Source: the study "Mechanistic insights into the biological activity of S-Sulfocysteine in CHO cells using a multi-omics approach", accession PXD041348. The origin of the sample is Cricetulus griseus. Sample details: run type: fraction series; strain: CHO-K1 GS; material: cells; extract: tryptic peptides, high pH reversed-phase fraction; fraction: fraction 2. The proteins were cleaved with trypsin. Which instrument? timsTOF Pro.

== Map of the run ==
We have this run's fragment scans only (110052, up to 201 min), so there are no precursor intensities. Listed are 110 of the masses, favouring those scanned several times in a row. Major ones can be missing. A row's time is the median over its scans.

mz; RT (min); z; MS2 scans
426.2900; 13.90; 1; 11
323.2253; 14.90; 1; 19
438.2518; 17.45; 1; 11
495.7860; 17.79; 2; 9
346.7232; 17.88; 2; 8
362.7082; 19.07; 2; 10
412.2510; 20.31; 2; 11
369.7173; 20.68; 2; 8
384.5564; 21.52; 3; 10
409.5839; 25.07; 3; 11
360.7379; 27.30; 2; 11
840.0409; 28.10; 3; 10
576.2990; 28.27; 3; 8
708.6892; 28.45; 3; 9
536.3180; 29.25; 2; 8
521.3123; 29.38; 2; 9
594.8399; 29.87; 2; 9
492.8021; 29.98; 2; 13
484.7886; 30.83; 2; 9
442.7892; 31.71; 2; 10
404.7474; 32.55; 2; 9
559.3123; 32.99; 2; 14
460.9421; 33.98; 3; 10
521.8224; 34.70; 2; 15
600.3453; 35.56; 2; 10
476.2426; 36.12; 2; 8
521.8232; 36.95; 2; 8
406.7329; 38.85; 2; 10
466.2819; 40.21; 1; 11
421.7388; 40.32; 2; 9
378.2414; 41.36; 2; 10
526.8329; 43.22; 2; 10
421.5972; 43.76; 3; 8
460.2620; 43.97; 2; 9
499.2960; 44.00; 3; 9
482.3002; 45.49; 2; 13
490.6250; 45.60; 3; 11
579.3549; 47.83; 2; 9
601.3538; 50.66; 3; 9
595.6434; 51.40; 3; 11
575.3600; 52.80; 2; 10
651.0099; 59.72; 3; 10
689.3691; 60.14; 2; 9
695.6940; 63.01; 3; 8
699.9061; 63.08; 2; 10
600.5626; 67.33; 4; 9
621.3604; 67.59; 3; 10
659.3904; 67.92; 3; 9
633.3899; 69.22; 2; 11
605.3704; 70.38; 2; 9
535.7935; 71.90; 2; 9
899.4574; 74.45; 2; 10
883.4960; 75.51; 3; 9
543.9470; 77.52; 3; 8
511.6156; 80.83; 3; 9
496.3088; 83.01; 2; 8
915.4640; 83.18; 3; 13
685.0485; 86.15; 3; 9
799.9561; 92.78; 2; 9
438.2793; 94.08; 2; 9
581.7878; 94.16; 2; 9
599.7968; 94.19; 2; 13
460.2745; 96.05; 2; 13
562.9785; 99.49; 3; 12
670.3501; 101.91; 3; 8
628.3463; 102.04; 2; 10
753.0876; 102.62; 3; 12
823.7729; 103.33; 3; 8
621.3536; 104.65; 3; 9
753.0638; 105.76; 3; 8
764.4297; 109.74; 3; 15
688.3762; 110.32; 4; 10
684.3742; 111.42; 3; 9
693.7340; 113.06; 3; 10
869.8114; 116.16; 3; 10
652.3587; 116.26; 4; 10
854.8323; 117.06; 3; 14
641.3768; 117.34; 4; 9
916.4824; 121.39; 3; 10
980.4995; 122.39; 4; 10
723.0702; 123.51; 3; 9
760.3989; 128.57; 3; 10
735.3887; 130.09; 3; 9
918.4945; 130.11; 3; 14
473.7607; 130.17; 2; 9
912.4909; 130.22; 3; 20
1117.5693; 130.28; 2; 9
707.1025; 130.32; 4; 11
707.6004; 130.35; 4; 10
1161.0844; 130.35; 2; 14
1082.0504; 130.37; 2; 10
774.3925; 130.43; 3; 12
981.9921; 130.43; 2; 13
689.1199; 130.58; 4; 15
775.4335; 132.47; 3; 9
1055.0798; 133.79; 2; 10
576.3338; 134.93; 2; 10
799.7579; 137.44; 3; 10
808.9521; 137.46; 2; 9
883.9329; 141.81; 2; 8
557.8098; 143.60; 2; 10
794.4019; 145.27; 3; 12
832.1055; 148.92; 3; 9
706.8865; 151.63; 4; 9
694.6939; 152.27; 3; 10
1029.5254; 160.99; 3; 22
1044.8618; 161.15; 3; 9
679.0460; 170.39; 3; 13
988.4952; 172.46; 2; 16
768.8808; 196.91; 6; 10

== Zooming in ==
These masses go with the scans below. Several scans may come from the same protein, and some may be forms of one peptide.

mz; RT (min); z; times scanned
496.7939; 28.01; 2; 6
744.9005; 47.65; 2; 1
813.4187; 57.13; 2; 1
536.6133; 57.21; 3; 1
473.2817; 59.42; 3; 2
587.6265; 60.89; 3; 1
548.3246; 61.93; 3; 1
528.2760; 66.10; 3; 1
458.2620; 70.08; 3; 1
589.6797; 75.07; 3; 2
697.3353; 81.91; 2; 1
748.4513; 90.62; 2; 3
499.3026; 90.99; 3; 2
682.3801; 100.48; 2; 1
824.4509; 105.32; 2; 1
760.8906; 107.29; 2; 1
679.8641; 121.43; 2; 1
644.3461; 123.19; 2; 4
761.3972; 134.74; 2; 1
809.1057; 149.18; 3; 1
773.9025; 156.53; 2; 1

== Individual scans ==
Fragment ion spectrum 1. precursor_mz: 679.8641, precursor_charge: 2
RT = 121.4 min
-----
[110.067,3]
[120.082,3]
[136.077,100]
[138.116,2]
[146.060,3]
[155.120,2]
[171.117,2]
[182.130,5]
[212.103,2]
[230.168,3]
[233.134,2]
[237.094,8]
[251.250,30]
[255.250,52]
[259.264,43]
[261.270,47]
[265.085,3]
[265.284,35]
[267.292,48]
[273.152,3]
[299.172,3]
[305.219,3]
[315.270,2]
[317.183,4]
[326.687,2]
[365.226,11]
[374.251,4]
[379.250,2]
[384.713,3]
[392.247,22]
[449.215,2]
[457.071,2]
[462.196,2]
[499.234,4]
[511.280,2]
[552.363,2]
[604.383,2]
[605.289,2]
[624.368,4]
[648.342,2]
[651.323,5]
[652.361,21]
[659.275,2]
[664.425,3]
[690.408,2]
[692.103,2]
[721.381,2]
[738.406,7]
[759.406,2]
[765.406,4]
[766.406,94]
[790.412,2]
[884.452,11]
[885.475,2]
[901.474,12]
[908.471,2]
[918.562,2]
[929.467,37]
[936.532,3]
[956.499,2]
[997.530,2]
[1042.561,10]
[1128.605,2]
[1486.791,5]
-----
Best hit: (+304.21)-SPYNYLQVA
Confidence: 95%
Protein: procollagen-proline 3-dioxygenase (P3h1, A0A9J7FC26)
Peak identities: y3 (317.183) | b1 (392.247) | b3 (652.361) | b4 (766.406) | b5 (929.467) | b6 (1042.561) | y3-H2O (299.172) | a3 (624.368) | a4 (738.406) | a5 (901.474) | Y immonium (136.077)

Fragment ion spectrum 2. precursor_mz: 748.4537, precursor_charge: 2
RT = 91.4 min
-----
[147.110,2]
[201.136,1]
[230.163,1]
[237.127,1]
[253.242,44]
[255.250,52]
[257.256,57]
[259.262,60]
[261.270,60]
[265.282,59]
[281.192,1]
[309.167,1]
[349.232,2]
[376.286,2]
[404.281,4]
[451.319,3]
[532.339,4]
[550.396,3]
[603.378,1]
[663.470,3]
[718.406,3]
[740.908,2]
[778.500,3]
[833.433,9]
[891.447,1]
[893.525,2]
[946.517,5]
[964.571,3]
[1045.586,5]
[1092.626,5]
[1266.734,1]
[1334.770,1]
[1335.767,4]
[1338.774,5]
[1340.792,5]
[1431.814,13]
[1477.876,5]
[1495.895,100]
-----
Best hit: (+304.21)-VQADDLVK(+304.21)
Confidence: 90%
Protein: procollagen-proline 3-dioxygenase (P3h1, A0A9J7FC26)
Peak identities: y1 (451.319) | y2 (550.396) | y3 (663.470) | y4 (778.500) | y5 (893.525) | y6 (964.571) | y7 (1092.626) | b1 (404.281) | b2 (532.339) | b3 (603.378) | b4 (718.406) | b5 (833.433) | b6 (946.517) | b7 (1045.586) | a1 (376.286) | precursor (1495.895)

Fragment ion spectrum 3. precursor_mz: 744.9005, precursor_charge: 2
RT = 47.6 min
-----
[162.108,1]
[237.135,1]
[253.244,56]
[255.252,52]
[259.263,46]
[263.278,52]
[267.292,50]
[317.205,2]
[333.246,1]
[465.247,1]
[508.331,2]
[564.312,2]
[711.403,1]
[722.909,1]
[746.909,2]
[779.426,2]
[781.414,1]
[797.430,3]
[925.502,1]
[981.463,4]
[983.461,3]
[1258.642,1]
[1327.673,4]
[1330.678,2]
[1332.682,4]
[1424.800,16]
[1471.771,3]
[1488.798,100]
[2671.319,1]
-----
Best hit: (+304.21)-C(+57.02)VQSSDGK(+304.21)
Confidence: 90%
Protein: SUN domain-containing protein 1 isoform 1 (H671_4g13330, A0A061I791)
Peak identities: y5 (797.430) | y6 (925.502) | b1 (465.247) | b2 (564.312) | b6 (981.463) | y5-H2O (779.426) | precursor (1488.798)

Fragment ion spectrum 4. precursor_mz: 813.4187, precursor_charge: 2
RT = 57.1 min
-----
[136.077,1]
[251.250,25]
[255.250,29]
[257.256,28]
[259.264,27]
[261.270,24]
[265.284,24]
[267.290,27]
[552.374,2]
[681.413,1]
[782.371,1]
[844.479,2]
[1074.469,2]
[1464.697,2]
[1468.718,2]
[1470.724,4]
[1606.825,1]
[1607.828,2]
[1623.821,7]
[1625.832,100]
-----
Best hit: (+304.21)-C(+57.02)SETYETK(+304.21)
Confidence: 90%
Protein: SUN domain-containing protein 1 isoform 1 (H671_4g13330, A0A061I791)
Peak identities: y2 (552.374) | y3 (681.413) | y4 (844.479) | b4 (782.371) | b6 (1074.469) | precursor (1625.832) | Y immonium (136.077)

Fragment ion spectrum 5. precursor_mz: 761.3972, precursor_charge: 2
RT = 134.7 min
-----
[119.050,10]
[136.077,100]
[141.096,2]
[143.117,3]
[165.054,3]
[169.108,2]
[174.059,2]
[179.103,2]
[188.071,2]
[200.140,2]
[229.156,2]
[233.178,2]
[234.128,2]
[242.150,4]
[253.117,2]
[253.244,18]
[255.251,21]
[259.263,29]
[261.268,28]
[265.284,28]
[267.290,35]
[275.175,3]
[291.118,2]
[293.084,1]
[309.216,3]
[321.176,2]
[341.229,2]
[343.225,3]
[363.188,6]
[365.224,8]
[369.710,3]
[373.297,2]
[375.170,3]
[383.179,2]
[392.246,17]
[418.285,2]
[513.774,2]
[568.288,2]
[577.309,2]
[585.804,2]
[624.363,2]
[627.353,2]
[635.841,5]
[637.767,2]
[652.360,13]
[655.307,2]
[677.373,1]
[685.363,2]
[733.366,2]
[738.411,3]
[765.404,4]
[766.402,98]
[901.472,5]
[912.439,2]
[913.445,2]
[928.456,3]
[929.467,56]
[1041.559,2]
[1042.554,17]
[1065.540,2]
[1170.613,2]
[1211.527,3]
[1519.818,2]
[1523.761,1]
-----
Compared with scan 1, this peptide measures about 163.07 Da heavier. Shared peaks include scan 1's b1, b3, b4, b5 and b6.
Best hit: (+304.21)-SPYNYLQVAY
Confidence: 99%
Protein: procollagen-proline 3-dioxygenase (P3h1, A0A9J7FC26)
Peak identities: y2 (253.117) | b1 (392.246) | b3 (652.360) | b4 (766.402) | b5 (929.467) | b6 (1042.554) | b7 (1170.613) | b5-NH3 (912.439) | a3 (624.363) | a4 (738.411) | a5 (901.472) | int(LQ) (242.150) | Y immonium (136.077) | b5-NH3 iso1 (913.445)

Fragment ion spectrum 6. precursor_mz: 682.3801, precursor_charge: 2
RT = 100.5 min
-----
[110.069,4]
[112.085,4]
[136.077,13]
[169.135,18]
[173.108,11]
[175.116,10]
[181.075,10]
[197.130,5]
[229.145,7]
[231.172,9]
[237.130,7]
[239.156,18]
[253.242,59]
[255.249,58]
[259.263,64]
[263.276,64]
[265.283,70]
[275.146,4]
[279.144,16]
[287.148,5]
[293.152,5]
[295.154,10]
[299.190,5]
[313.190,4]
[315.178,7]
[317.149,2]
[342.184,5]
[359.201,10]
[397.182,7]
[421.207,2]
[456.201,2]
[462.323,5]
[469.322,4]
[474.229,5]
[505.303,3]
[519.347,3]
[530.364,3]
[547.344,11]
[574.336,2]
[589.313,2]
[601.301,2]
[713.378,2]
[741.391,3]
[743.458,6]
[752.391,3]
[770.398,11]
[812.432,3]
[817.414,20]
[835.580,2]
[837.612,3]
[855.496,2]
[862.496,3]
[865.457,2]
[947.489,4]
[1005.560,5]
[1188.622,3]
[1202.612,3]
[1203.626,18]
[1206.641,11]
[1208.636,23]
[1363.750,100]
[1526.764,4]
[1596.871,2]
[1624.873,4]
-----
Best hit: (+304.21)-LEPVFDSPR
Confidence: 90%
Protein: SUN domain-containing protein 1 isoform 1 (H671_4g13330, A0A061I791)
Peak identities: y1 (175.116) | y3 (359.201) | y4 (474.229) | y7 (817.414) | b2 (547.344) | b4 (743.458) | b6 (1005.560) | a2 (519.347) | precursor (1363.750) | R-NH3 immonium (112.085)

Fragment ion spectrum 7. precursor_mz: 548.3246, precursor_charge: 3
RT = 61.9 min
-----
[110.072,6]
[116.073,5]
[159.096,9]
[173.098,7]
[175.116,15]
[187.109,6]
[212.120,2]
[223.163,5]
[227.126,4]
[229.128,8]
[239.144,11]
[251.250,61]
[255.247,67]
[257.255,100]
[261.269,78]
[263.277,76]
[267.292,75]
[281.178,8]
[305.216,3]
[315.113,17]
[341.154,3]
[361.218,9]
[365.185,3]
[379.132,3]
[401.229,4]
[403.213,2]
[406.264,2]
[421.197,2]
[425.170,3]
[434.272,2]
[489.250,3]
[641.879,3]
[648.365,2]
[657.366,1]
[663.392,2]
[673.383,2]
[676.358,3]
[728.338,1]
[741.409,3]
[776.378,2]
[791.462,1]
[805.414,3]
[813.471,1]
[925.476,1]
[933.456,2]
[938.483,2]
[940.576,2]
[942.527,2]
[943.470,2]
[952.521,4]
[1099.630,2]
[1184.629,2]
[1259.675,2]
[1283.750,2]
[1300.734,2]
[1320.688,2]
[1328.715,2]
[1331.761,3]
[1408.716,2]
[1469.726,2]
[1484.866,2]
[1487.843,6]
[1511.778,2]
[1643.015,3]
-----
Best hit: (+304.21)-TK(+304.21)ESLDVSR
Confidence: 90%
Protein: procollagen-proline 3-dioxygenase (P3h1, A0A9J7FC26)
Peak identities: y1 (175.116) | y3 (361.218) | y6 (676.358) | y7 (805.414) | y7 2+ (403.213) | b1 (406.264) | b6 2+ (641.879) | whole tag (305.216)

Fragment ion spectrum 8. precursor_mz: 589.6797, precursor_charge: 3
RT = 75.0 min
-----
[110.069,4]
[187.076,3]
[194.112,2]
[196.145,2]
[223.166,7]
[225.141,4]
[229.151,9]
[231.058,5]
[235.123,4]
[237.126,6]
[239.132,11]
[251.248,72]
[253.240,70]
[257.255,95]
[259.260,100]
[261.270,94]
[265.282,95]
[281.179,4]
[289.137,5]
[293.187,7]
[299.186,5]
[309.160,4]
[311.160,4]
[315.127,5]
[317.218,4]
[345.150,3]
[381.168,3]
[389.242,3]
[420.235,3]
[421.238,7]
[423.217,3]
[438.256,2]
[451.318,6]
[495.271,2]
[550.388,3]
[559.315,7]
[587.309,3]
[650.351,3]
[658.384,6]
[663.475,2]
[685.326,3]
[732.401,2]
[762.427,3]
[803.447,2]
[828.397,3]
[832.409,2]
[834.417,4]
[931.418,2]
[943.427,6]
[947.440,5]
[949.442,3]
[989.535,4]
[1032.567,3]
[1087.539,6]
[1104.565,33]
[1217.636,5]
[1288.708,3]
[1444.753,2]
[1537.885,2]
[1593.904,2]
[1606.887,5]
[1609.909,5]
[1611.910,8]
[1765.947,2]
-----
Against scan 2, this peptide measures about 271.12 Da heavier. The peaks in common include that scan's y1, y2 and y3. Shifted by that mass: that scan's b4 to 989.535 (b6 here), b5 to 1104.565 (b7 here), b6 to 1217.636 (b8 here).
Best hit: (+304.21)-DRVQADDLVK(+304.21)
Confidence: 90%
Protein: procollagen-proline 3-dioxygenase (P3h1, A0A9J7FC26)
Peak identities: y1 (451.318) | y2 (550.388) | y3 (663.475) | b1 (420.235) | b6 (989.535) | b6 2+ (495.271) | b7 (1104.565) | b8 (1217.636) | y5-H2O 2+ (438.256) | b2-NH3 (559.315) | b3-NH3 (658.384) | b7-NH3 (1087.539) | b9-NH3 2+ (650.351)

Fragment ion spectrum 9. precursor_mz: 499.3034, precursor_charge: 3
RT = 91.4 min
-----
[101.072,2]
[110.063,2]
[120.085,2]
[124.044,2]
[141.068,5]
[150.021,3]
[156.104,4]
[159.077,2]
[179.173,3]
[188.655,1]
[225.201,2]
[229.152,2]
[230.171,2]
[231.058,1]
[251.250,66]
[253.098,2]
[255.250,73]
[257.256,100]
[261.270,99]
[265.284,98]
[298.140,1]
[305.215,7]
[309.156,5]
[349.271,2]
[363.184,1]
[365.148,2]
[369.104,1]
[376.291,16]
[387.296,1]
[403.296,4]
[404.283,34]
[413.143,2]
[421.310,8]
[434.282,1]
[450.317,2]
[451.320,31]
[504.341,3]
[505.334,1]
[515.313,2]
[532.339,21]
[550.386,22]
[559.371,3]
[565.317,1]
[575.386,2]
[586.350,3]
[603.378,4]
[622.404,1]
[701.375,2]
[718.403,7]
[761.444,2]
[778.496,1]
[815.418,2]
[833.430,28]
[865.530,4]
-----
Same neutral mass as scan 2, at another charge and at about the same time. Shared peaks include scan 2's b1, b2, b3, b4, b5, y1, y2 and y4.
Best hit: (+304.21)-VQADDLVK(+304.21)
Confidence: 99%
Protein: procollagen-proline 3-dioxygenase (P3h1, A0A9J7FC26)
Peak identities: y1 (451.320) | y2 (550.386) | y4 (778.496) | b1 (404.283) | b2 (532.339) | b3 (603.378) | b4 (718.403) | b5 (833.430) | b2-NH3 (515.313) | b3-NH3 (586.350) | b4-NH3 (701.375) | b5-H2O (815.418) | a1 (376.291) | a2 (504.341) | a3 (575.386) | Q immonium (101.072) | whole tag (305.215)

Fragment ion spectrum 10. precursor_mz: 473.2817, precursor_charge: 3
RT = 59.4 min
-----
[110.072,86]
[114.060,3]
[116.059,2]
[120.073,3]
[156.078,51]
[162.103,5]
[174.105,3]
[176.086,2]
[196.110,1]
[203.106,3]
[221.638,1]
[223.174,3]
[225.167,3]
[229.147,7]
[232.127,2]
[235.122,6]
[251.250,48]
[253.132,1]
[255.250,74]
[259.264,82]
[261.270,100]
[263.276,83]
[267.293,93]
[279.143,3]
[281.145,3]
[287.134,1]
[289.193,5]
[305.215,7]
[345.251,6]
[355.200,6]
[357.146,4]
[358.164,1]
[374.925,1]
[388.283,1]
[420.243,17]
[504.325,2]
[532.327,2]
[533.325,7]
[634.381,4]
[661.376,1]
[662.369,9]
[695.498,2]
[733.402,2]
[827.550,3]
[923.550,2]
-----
Best hit: (+304.21)-DLEAK(+304.21)PH
Confidence: 85%
Protein: procollagen-proline 3-dioxygenase (P3h1, A0A9J7FC26)
Peak identities: y1 (156.078) | y2 (253.132) | b1 (420.243) | b2 (533.325) | b3 (662.369) | b4 (733.402) | y2-H2O (235.122) | a3 (634.381) | H immonium (110.072) | whole tag (305.215)

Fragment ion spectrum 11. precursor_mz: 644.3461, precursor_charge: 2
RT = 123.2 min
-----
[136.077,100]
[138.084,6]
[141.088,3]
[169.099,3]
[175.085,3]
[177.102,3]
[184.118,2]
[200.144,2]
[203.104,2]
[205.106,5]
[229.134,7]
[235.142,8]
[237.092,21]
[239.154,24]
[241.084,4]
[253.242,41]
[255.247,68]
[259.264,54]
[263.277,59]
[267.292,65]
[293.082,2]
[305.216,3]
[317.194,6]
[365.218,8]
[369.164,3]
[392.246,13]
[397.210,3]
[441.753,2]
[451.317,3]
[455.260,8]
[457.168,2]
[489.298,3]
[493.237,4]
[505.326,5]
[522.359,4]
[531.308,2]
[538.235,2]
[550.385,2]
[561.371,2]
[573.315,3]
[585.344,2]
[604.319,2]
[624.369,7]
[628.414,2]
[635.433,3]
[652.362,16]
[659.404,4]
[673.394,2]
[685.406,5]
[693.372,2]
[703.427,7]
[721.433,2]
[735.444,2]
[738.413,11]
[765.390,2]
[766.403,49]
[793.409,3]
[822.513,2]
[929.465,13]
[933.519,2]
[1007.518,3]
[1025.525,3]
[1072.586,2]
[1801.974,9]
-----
Compared with scan 1, this peptide measures about 71.04 Da lighter. Recurring here: scan 1's b1, b3, b4 and b5.
Best hit: (+304.21)-SPYNYLQV
Confidence: 95%
Protein: procollagen-proline 3-dioxygenase (P3h1, A0A9J7FC26)
Peak identities: b1 (392.246) | b2 (489.298) | b3 (652.362) | b4 (766.403) | b5 (929.465) | b6-NH3 (1025.525) | a3 (624.369) | a4 (738.413) | Y immonium (136.077) | whole tag (305.216)

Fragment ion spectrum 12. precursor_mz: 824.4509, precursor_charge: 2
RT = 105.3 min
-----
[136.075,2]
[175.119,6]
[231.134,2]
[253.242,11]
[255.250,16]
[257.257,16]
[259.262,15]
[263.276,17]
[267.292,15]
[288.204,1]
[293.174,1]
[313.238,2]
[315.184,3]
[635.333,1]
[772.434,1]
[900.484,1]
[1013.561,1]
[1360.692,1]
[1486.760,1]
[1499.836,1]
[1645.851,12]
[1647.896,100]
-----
Best hit: (+304.21)-SQDLGAAALNDLR
Confidence: 90%
Protein: procollagen-proline 3-dioxygenase (P3h1, A0A9J7FC26)
Peak identities: y1 (175.119) | y2 (288.204) | y7 (772.434) | y9 (900.484) | y10 (1013.561) | b3 (635.333) | b11 (1360.692) | precursor (1647.896)

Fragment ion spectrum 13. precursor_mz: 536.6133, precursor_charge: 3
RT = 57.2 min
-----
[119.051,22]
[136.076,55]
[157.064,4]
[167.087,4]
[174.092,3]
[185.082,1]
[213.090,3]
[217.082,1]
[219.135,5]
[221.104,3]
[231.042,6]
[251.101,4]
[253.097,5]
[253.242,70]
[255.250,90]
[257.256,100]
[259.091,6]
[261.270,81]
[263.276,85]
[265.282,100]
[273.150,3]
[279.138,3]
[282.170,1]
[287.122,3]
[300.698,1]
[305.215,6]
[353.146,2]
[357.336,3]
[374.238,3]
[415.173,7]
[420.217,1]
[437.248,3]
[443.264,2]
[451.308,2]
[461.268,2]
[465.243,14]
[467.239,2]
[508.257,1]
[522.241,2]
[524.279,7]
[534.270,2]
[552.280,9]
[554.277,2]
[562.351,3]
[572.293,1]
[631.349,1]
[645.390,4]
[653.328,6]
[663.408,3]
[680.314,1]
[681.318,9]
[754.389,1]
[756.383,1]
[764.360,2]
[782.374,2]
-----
Best hit: (+304.21)-C(+57.02)SETYET(-18.01)K(+304.21)
Confidence: 35%
Close rivals: (+304.21)-C(+57.02)SETYE(-18.01)TK(+304.21) 15%
Positional isomers that this scan does not fully resolve.
Protein: SUN domain-containing protein 1 isoform 1 (H671_4g13330, A0A061I791), if the peptide is right
Peak identities for the leading candidate: y3 (663.408) | y7 2+ (572.293) | b1 (465.243) | b2 (552.280) | b3 (681.318) | b4 (782.374) | y3-H2O (645.390) | b2-H2O (534.270) | b4-H2O (764.360) | a1 (437.248) | a2 (524.279) | a3 (653.328) | Y immonium (136.076) | whole tag (305.215)

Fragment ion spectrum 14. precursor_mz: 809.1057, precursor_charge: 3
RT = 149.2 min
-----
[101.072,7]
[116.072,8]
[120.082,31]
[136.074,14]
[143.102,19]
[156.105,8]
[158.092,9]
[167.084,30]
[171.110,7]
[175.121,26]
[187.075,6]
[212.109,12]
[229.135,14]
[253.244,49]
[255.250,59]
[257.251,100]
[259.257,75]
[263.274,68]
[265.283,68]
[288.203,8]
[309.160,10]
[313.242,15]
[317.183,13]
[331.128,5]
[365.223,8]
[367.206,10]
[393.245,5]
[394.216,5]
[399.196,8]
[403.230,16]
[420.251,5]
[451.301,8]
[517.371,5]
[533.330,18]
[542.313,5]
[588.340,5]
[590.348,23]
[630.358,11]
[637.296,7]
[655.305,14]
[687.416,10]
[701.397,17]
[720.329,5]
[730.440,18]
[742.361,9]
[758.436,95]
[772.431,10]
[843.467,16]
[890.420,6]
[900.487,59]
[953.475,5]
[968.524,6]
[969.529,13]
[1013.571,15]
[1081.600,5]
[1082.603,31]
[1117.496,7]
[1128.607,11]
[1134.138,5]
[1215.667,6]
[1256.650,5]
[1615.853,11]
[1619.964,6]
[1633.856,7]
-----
Compared with scan 12, this peptide measures about 777.41 Da heavier. Recurring here: scan 12's y1, y2, y7, y9 and y10.
Best hit: (+304.21)-DLGPAPNLSQDLGAAALNDLR
Confidence: 99%
Protein: procollagen-proline 3-dioxygenase (P3h1, A0A9J7FC26)
Peak identities: y1 (175.121) | y2 (288.203) | y3 (403.230) | y5 (630.358) | y6 (701.397) | y7 (772.431) | y8 (843.467) | y9 (900.487) | y10 (1013.571) | y11 (1128.607) | y12 (1256.650) | b2 (533.330) | b3 (590.348) | b5 (758.436) | b7 (969.529) | b8 (1082.603) | y1-NH3 (158.092) | a5 (730.440) | int(PNLSQD) (655.305) | Q immonium (101.072)

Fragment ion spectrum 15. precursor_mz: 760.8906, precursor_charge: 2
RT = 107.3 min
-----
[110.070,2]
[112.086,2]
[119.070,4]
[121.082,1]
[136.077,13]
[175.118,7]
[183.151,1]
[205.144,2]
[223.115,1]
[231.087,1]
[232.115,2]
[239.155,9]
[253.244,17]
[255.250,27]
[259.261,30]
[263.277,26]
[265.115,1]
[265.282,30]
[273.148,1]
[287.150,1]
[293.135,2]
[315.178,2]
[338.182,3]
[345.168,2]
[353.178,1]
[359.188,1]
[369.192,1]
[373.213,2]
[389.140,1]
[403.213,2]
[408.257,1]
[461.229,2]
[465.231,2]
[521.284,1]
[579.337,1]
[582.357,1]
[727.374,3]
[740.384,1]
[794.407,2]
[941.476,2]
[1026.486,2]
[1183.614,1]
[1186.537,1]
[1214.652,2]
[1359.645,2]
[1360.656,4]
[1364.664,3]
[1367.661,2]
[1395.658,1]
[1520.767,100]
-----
Best hit: (+304.21)-MTQEFLEYR
Confidence: 90%
Protein: Alpha-mannosidase (Man2b2, A0A8C2MGN8)
Peak identities: y1 (175.118) | y2 (338.182) | y5 (727.374) | b4 (794.407) | b5 (941.476) | b7 (1183.614) | a1 (408.257) | precursor (1520.767) | R-NH3 immonium (112.086) | Y immonium (136.077)

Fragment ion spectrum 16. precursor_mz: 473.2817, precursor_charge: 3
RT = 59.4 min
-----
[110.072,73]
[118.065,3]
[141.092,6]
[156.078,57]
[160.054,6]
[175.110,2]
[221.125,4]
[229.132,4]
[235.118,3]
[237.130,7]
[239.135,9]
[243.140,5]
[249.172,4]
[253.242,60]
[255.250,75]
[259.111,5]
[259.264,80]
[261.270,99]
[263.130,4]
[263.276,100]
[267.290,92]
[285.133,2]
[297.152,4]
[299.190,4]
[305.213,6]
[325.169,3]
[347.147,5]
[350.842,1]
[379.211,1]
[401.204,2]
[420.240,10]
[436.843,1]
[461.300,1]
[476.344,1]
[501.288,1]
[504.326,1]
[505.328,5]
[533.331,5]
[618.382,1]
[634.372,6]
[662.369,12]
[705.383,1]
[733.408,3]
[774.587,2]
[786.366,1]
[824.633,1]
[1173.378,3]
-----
The same precursor as scan 10 and at about the same time. The peaks in common include scan 10's b1, b2, b3, b4 and y1.
Best hit: (+304.21)-DLEAK(+304.21)PH
Confidence: 65%
Protein: procollagen-proline 3-dioxygenase (P3h1, A0A9J7FC26), if the peptide is right
Peak identities: y1 (156.078) | b1 (420.240) | b2 (533.331) | b3 (662.369) | b4 (733.408) | y2-H2O (235.118) | a2 (505.328) | a3 (634.372) | H immonium (110.072) | whole tag (305.213)

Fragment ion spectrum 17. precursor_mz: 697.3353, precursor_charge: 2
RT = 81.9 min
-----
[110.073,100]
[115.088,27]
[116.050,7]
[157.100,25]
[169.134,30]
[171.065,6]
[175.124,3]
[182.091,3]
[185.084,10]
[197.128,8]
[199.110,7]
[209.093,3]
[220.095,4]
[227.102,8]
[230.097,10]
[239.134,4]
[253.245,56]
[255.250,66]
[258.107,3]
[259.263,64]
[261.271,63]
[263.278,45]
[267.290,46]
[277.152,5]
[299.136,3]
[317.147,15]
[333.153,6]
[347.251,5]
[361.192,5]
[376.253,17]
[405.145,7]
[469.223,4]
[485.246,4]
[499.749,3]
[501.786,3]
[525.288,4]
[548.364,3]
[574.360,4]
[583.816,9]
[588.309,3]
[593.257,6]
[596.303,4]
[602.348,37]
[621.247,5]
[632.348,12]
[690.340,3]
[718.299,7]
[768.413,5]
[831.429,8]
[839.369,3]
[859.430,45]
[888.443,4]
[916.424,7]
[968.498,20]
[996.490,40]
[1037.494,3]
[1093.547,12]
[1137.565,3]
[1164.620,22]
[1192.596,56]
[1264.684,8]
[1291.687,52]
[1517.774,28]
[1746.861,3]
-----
Best hit: not identified

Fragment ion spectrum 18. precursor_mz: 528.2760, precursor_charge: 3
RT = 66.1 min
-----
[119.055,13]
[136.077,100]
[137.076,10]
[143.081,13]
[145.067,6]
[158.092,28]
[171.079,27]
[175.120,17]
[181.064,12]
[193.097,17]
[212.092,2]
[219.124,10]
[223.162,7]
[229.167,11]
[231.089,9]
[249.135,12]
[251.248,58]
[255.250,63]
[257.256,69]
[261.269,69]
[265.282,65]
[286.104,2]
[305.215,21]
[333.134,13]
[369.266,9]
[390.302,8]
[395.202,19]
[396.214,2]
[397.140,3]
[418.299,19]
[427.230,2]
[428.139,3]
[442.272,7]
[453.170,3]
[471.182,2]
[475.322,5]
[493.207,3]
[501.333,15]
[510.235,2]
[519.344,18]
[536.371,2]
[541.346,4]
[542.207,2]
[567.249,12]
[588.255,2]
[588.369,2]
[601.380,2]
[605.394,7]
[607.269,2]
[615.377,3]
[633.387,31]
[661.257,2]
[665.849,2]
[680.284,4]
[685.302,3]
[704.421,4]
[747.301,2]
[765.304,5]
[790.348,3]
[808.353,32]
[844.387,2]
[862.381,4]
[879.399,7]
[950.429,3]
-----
Best hit: (+304.21)-LTNAAAT(-18.01)SGDGYR
Confidence: 55%
Close rivals: (+304.21)-LTNAAATS(-18.01)GDGYR 35%
Positional isomers that this scan does not fully resolve.
Protein: procollagen-proline 3-dioxygenase (P3h1, A0A9J7FC26)
Peak identities for the leading candidate: y1 (175.120) | y3 (395.202) | y4 (510.235) | y5 (567.249) | y8 (808.353) | y9 (879.399) | y10 (950.429) | b1 (418.299) | b2 (519.344) | b3 (633.387) | b4 (704.421) | y1-NH3 (158.092) | y4-NH3 (493.207) | y8-H2O (790.348) | y9-NH3 (862.381) | b2-H2O (501.333) | b3-H2O (615.377) | a1 (390.302) | a3 (605.394) | Y immonium (136.077) | whole tag (305.215)

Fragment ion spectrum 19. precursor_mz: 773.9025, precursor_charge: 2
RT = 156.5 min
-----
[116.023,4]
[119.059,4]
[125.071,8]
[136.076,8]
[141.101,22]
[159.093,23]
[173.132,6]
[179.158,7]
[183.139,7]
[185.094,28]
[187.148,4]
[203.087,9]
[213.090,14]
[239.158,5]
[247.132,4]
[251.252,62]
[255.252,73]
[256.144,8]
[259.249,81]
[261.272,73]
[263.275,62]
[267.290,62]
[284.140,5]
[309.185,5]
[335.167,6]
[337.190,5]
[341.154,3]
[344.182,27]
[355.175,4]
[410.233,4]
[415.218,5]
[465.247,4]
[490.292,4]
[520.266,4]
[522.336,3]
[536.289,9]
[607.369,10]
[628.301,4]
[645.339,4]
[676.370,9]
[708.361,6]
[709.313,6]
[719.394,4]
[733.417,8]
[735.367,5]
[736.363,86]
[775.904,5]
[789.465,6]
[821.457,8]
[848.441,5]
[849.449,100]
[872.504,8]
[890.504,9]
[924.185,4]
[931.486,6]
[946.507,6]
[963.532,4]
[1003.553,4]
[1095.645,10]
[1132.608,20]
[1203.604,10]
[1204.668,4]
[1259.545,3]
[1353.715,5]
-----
Best hit: (+304.21)-C(+57.02)AAELPWAPDL
Confidence: 90%
Protein: procollagen-proline 3-dioxygenase (P3h1, A0A9J7FC26)
Peak identities: y2 (247.132) | y3 (344.182) | y4 (415.218) | b1 (465.247) | b2 (536.289) | b4 (736.363) | b5 (849.449) | b6 (946.507) | b8 (1203.604) | a5 (821.457) | int(PWA) (355.175) | W immonium (159.093)

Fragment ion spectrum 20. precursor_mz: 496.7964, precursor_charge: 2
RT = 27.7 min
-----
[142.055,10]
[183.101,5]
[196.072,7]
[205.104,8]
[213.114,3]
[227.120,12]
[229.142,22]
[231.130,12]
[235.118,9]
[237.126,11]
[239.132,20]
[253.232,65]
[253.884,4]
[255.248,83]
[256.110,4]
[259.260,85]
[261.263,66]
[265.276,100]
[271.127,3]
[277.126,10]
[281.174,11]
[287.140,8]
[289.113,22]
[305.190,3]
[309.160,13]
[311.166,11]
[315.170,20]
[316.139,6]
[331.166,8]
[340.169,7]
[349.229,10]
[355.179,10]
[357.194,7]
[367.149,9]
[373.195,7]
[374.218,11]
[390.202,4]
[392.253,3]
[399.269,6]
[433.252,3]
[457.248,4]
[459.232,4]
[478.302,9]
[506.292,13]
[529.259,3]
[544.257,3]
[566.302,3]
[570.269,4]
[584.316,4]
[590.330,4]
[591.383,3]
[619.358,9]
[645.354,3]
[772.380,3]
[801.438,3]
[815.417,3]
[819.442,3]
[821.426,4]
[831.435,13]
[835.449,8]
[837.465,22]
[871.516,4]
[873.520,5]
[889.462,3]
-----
Best hit: no confident match

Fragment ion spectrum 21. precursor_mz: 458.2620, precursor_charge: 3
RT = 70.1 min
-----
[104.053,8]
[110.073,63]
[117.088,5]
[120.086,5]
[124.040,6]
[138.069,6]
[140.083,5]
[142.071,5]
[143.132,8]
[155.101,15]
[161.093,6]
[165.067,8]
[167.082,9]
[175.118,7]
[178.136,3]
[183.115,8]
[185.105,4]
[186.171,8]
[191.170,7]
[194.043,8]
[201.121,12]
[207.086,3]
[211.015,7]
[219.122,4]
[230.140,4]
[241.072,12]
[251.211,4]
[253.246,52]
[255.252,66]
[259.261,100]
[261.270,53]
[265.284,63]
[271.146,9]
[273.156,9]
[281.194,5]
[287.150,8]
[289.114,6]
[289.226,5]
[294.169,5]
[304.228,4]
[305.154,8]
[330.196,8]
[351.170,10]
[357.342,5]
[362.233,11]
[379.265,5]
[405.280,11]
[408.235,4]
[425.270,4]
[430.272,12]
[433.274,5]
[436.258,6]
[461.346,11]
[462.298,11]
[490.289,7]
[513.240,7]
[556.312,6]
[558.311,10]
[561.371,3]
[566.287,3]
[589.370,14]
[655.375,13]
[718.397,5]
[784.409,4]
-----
Best hit: (+304.21)-GQVEVMLHR
Confidence: 99%
Protein: Alpha-mannosidase (Man2b2, A0A8C2MGN8)
Peak identities: y1 (175.118) | y3 (425.270) | y4 (556.312) | y5 (655.375) | y6 (784.409) | b1 (362.233) | b2 (490.289) | b3 (589.370) | b4 (718.397) | y3-NH3 (408.235) | a2 (462.298) | a3 (561.371) | M immonium (104.053) | H immonium (110.073)

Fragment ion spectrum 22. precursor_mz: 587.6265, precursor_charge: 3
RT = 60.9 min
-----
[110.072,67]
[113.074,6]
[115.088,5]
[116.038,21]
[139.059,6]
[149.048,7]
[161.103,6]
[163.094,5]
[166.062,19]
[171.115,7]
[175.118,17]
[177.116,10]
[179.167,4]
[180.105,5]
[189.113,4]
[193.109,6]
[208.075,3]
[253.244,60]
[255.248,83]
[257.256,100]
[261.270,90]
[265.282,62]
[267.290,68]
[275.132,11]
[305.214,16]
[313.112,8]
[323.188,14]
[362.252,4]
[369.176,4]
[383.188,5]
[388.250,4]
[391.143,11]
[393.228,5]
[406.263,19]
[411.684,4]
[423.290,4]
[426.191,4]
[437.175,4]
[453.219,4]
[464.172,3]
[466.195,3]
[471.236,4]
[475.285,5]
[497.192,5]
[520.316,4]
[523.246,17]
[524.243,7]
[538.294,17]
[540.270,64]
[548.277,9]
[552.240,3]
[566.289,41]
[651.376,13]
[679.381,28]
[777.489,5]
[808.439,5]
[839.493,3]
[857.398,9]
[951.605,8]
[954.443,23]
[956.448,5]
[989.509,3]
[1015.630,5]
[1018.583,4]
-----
Best hit: (+304.21)-TC(+57.02)LQPTTDPHMR
Confidence: 90%
Protein: SUN domain-containing protein 1 isoform 1 (H671_4g13330, A0A061I791)
Peak identities: y1 (175.118) | y4 (540.270) | y7 (857.398) | y8 (954.443) | b1 (406.263) | b2 (566.289) | b3 (679.381) | y3-NH3 (426.191) | y4-NH3 (523.246) | b2-H2O (548.277) | a2 (538.294) | a3 (651.376) | H immonium (110.072) | whole tag (305.214)

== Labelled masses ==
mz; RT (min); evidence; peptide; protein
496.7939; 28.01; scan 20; unlabelled; -
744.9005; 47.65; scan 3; (+304.21)-C(+57.02)VQSSDGK(+304.21); SUN domain-containing protein 1 isoform 1 (A0A061I791)
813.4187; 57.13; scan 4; (+304.21)-C(+57.02)SETYETK(+304.21); SUN domain-containing protein 1 isoform 1 (A0A061I791)
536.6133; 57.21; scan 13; (+304.21)-C(+57.02)SETYET(-18.01)K(+304.21) (only a guess); SUN domain-containing protein 1 isoform 1 (A0A061I791), if the peptide is right
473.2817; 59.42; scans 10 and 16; (+304.21)-DLEAK(+304.21)PH; P3h1
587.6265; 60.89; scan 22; (+304.21)-TC(+57.02)LQPTTDPHMR; SUN domain-containing protein 1 isoform 1 (A0A061I791)
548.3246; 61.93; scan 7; (+304.21)-TK(+304.21)ESLDVSR; P3h1
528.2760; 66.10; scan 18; (+304.21)-LTNAAAT(-18.01)SGDGYR (site uncertain); P3h1
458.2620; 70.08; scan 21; (+304.21)-GQVEVMLHR; Man2b2
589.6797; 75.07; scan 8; (+304.21)-DRVQADDLVK(+304.21); P3h1
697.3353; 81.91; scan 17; unlabelled; -
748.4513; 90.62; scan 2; (+304.21)-VQADDLVK(+304.21); P3h1
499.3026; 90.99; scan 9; (+304.21)-VQADDLVK(+304.21); P3h1
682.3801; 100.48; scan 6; (+304.21)-LEPVFDSPR; SUN domain-containing protein 1 isoform 1 (A0A061I791)
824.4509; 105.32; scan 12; (+304.21)-SQDLGAAALNDLR; P3h1
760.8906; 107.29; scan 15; (+304.21)-MTQEFLEYR; Man2b2
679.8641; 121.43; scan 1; (+304.21)-SPYNYLQVA; P3h1
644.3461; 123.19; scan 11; (+304.21)-SPYNYLQV; P3h1
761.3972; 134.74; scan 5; (+304.21)-SPYNYLQVAY; P3h1
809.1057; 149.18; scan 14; (+304.21)-DLGPAPNLSQDLGAAALNDLR; P3h1
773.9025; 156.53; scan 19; (+304.21)-C(+57.02)AAELPWAPDL; P3h1

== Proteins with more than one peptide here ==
- Scans 1, 2, 5, 7, 8, 9, 10, 11, 12, 14, 18 and 19: 11 peptides of procollagen-proline 3-dioxygenase (P3h1, A0A9J7FC26). These scans cover residues 80-111, 147-156, 202-208, 439-447, 518-530 and 715-724 of its 765 residues. Scan 16 may belong here too.
- Scans 3, 4, 6 and 22: 4 peptides of SUN domain-containing protein 1 isoform 1 (H671_4g13330, A0A061I791). These scans cover residues 480-491, 642-649, 805-813 and 1525-1532 of its 1679 residues. Scan 13 may belong here too.
- Scans 15 and 21: 2 peptides of Alpha-mannosidase (Man2b2, A0A8C2MGN8). These scans cover residues 608-616 and 782-790 of its 1006 residues.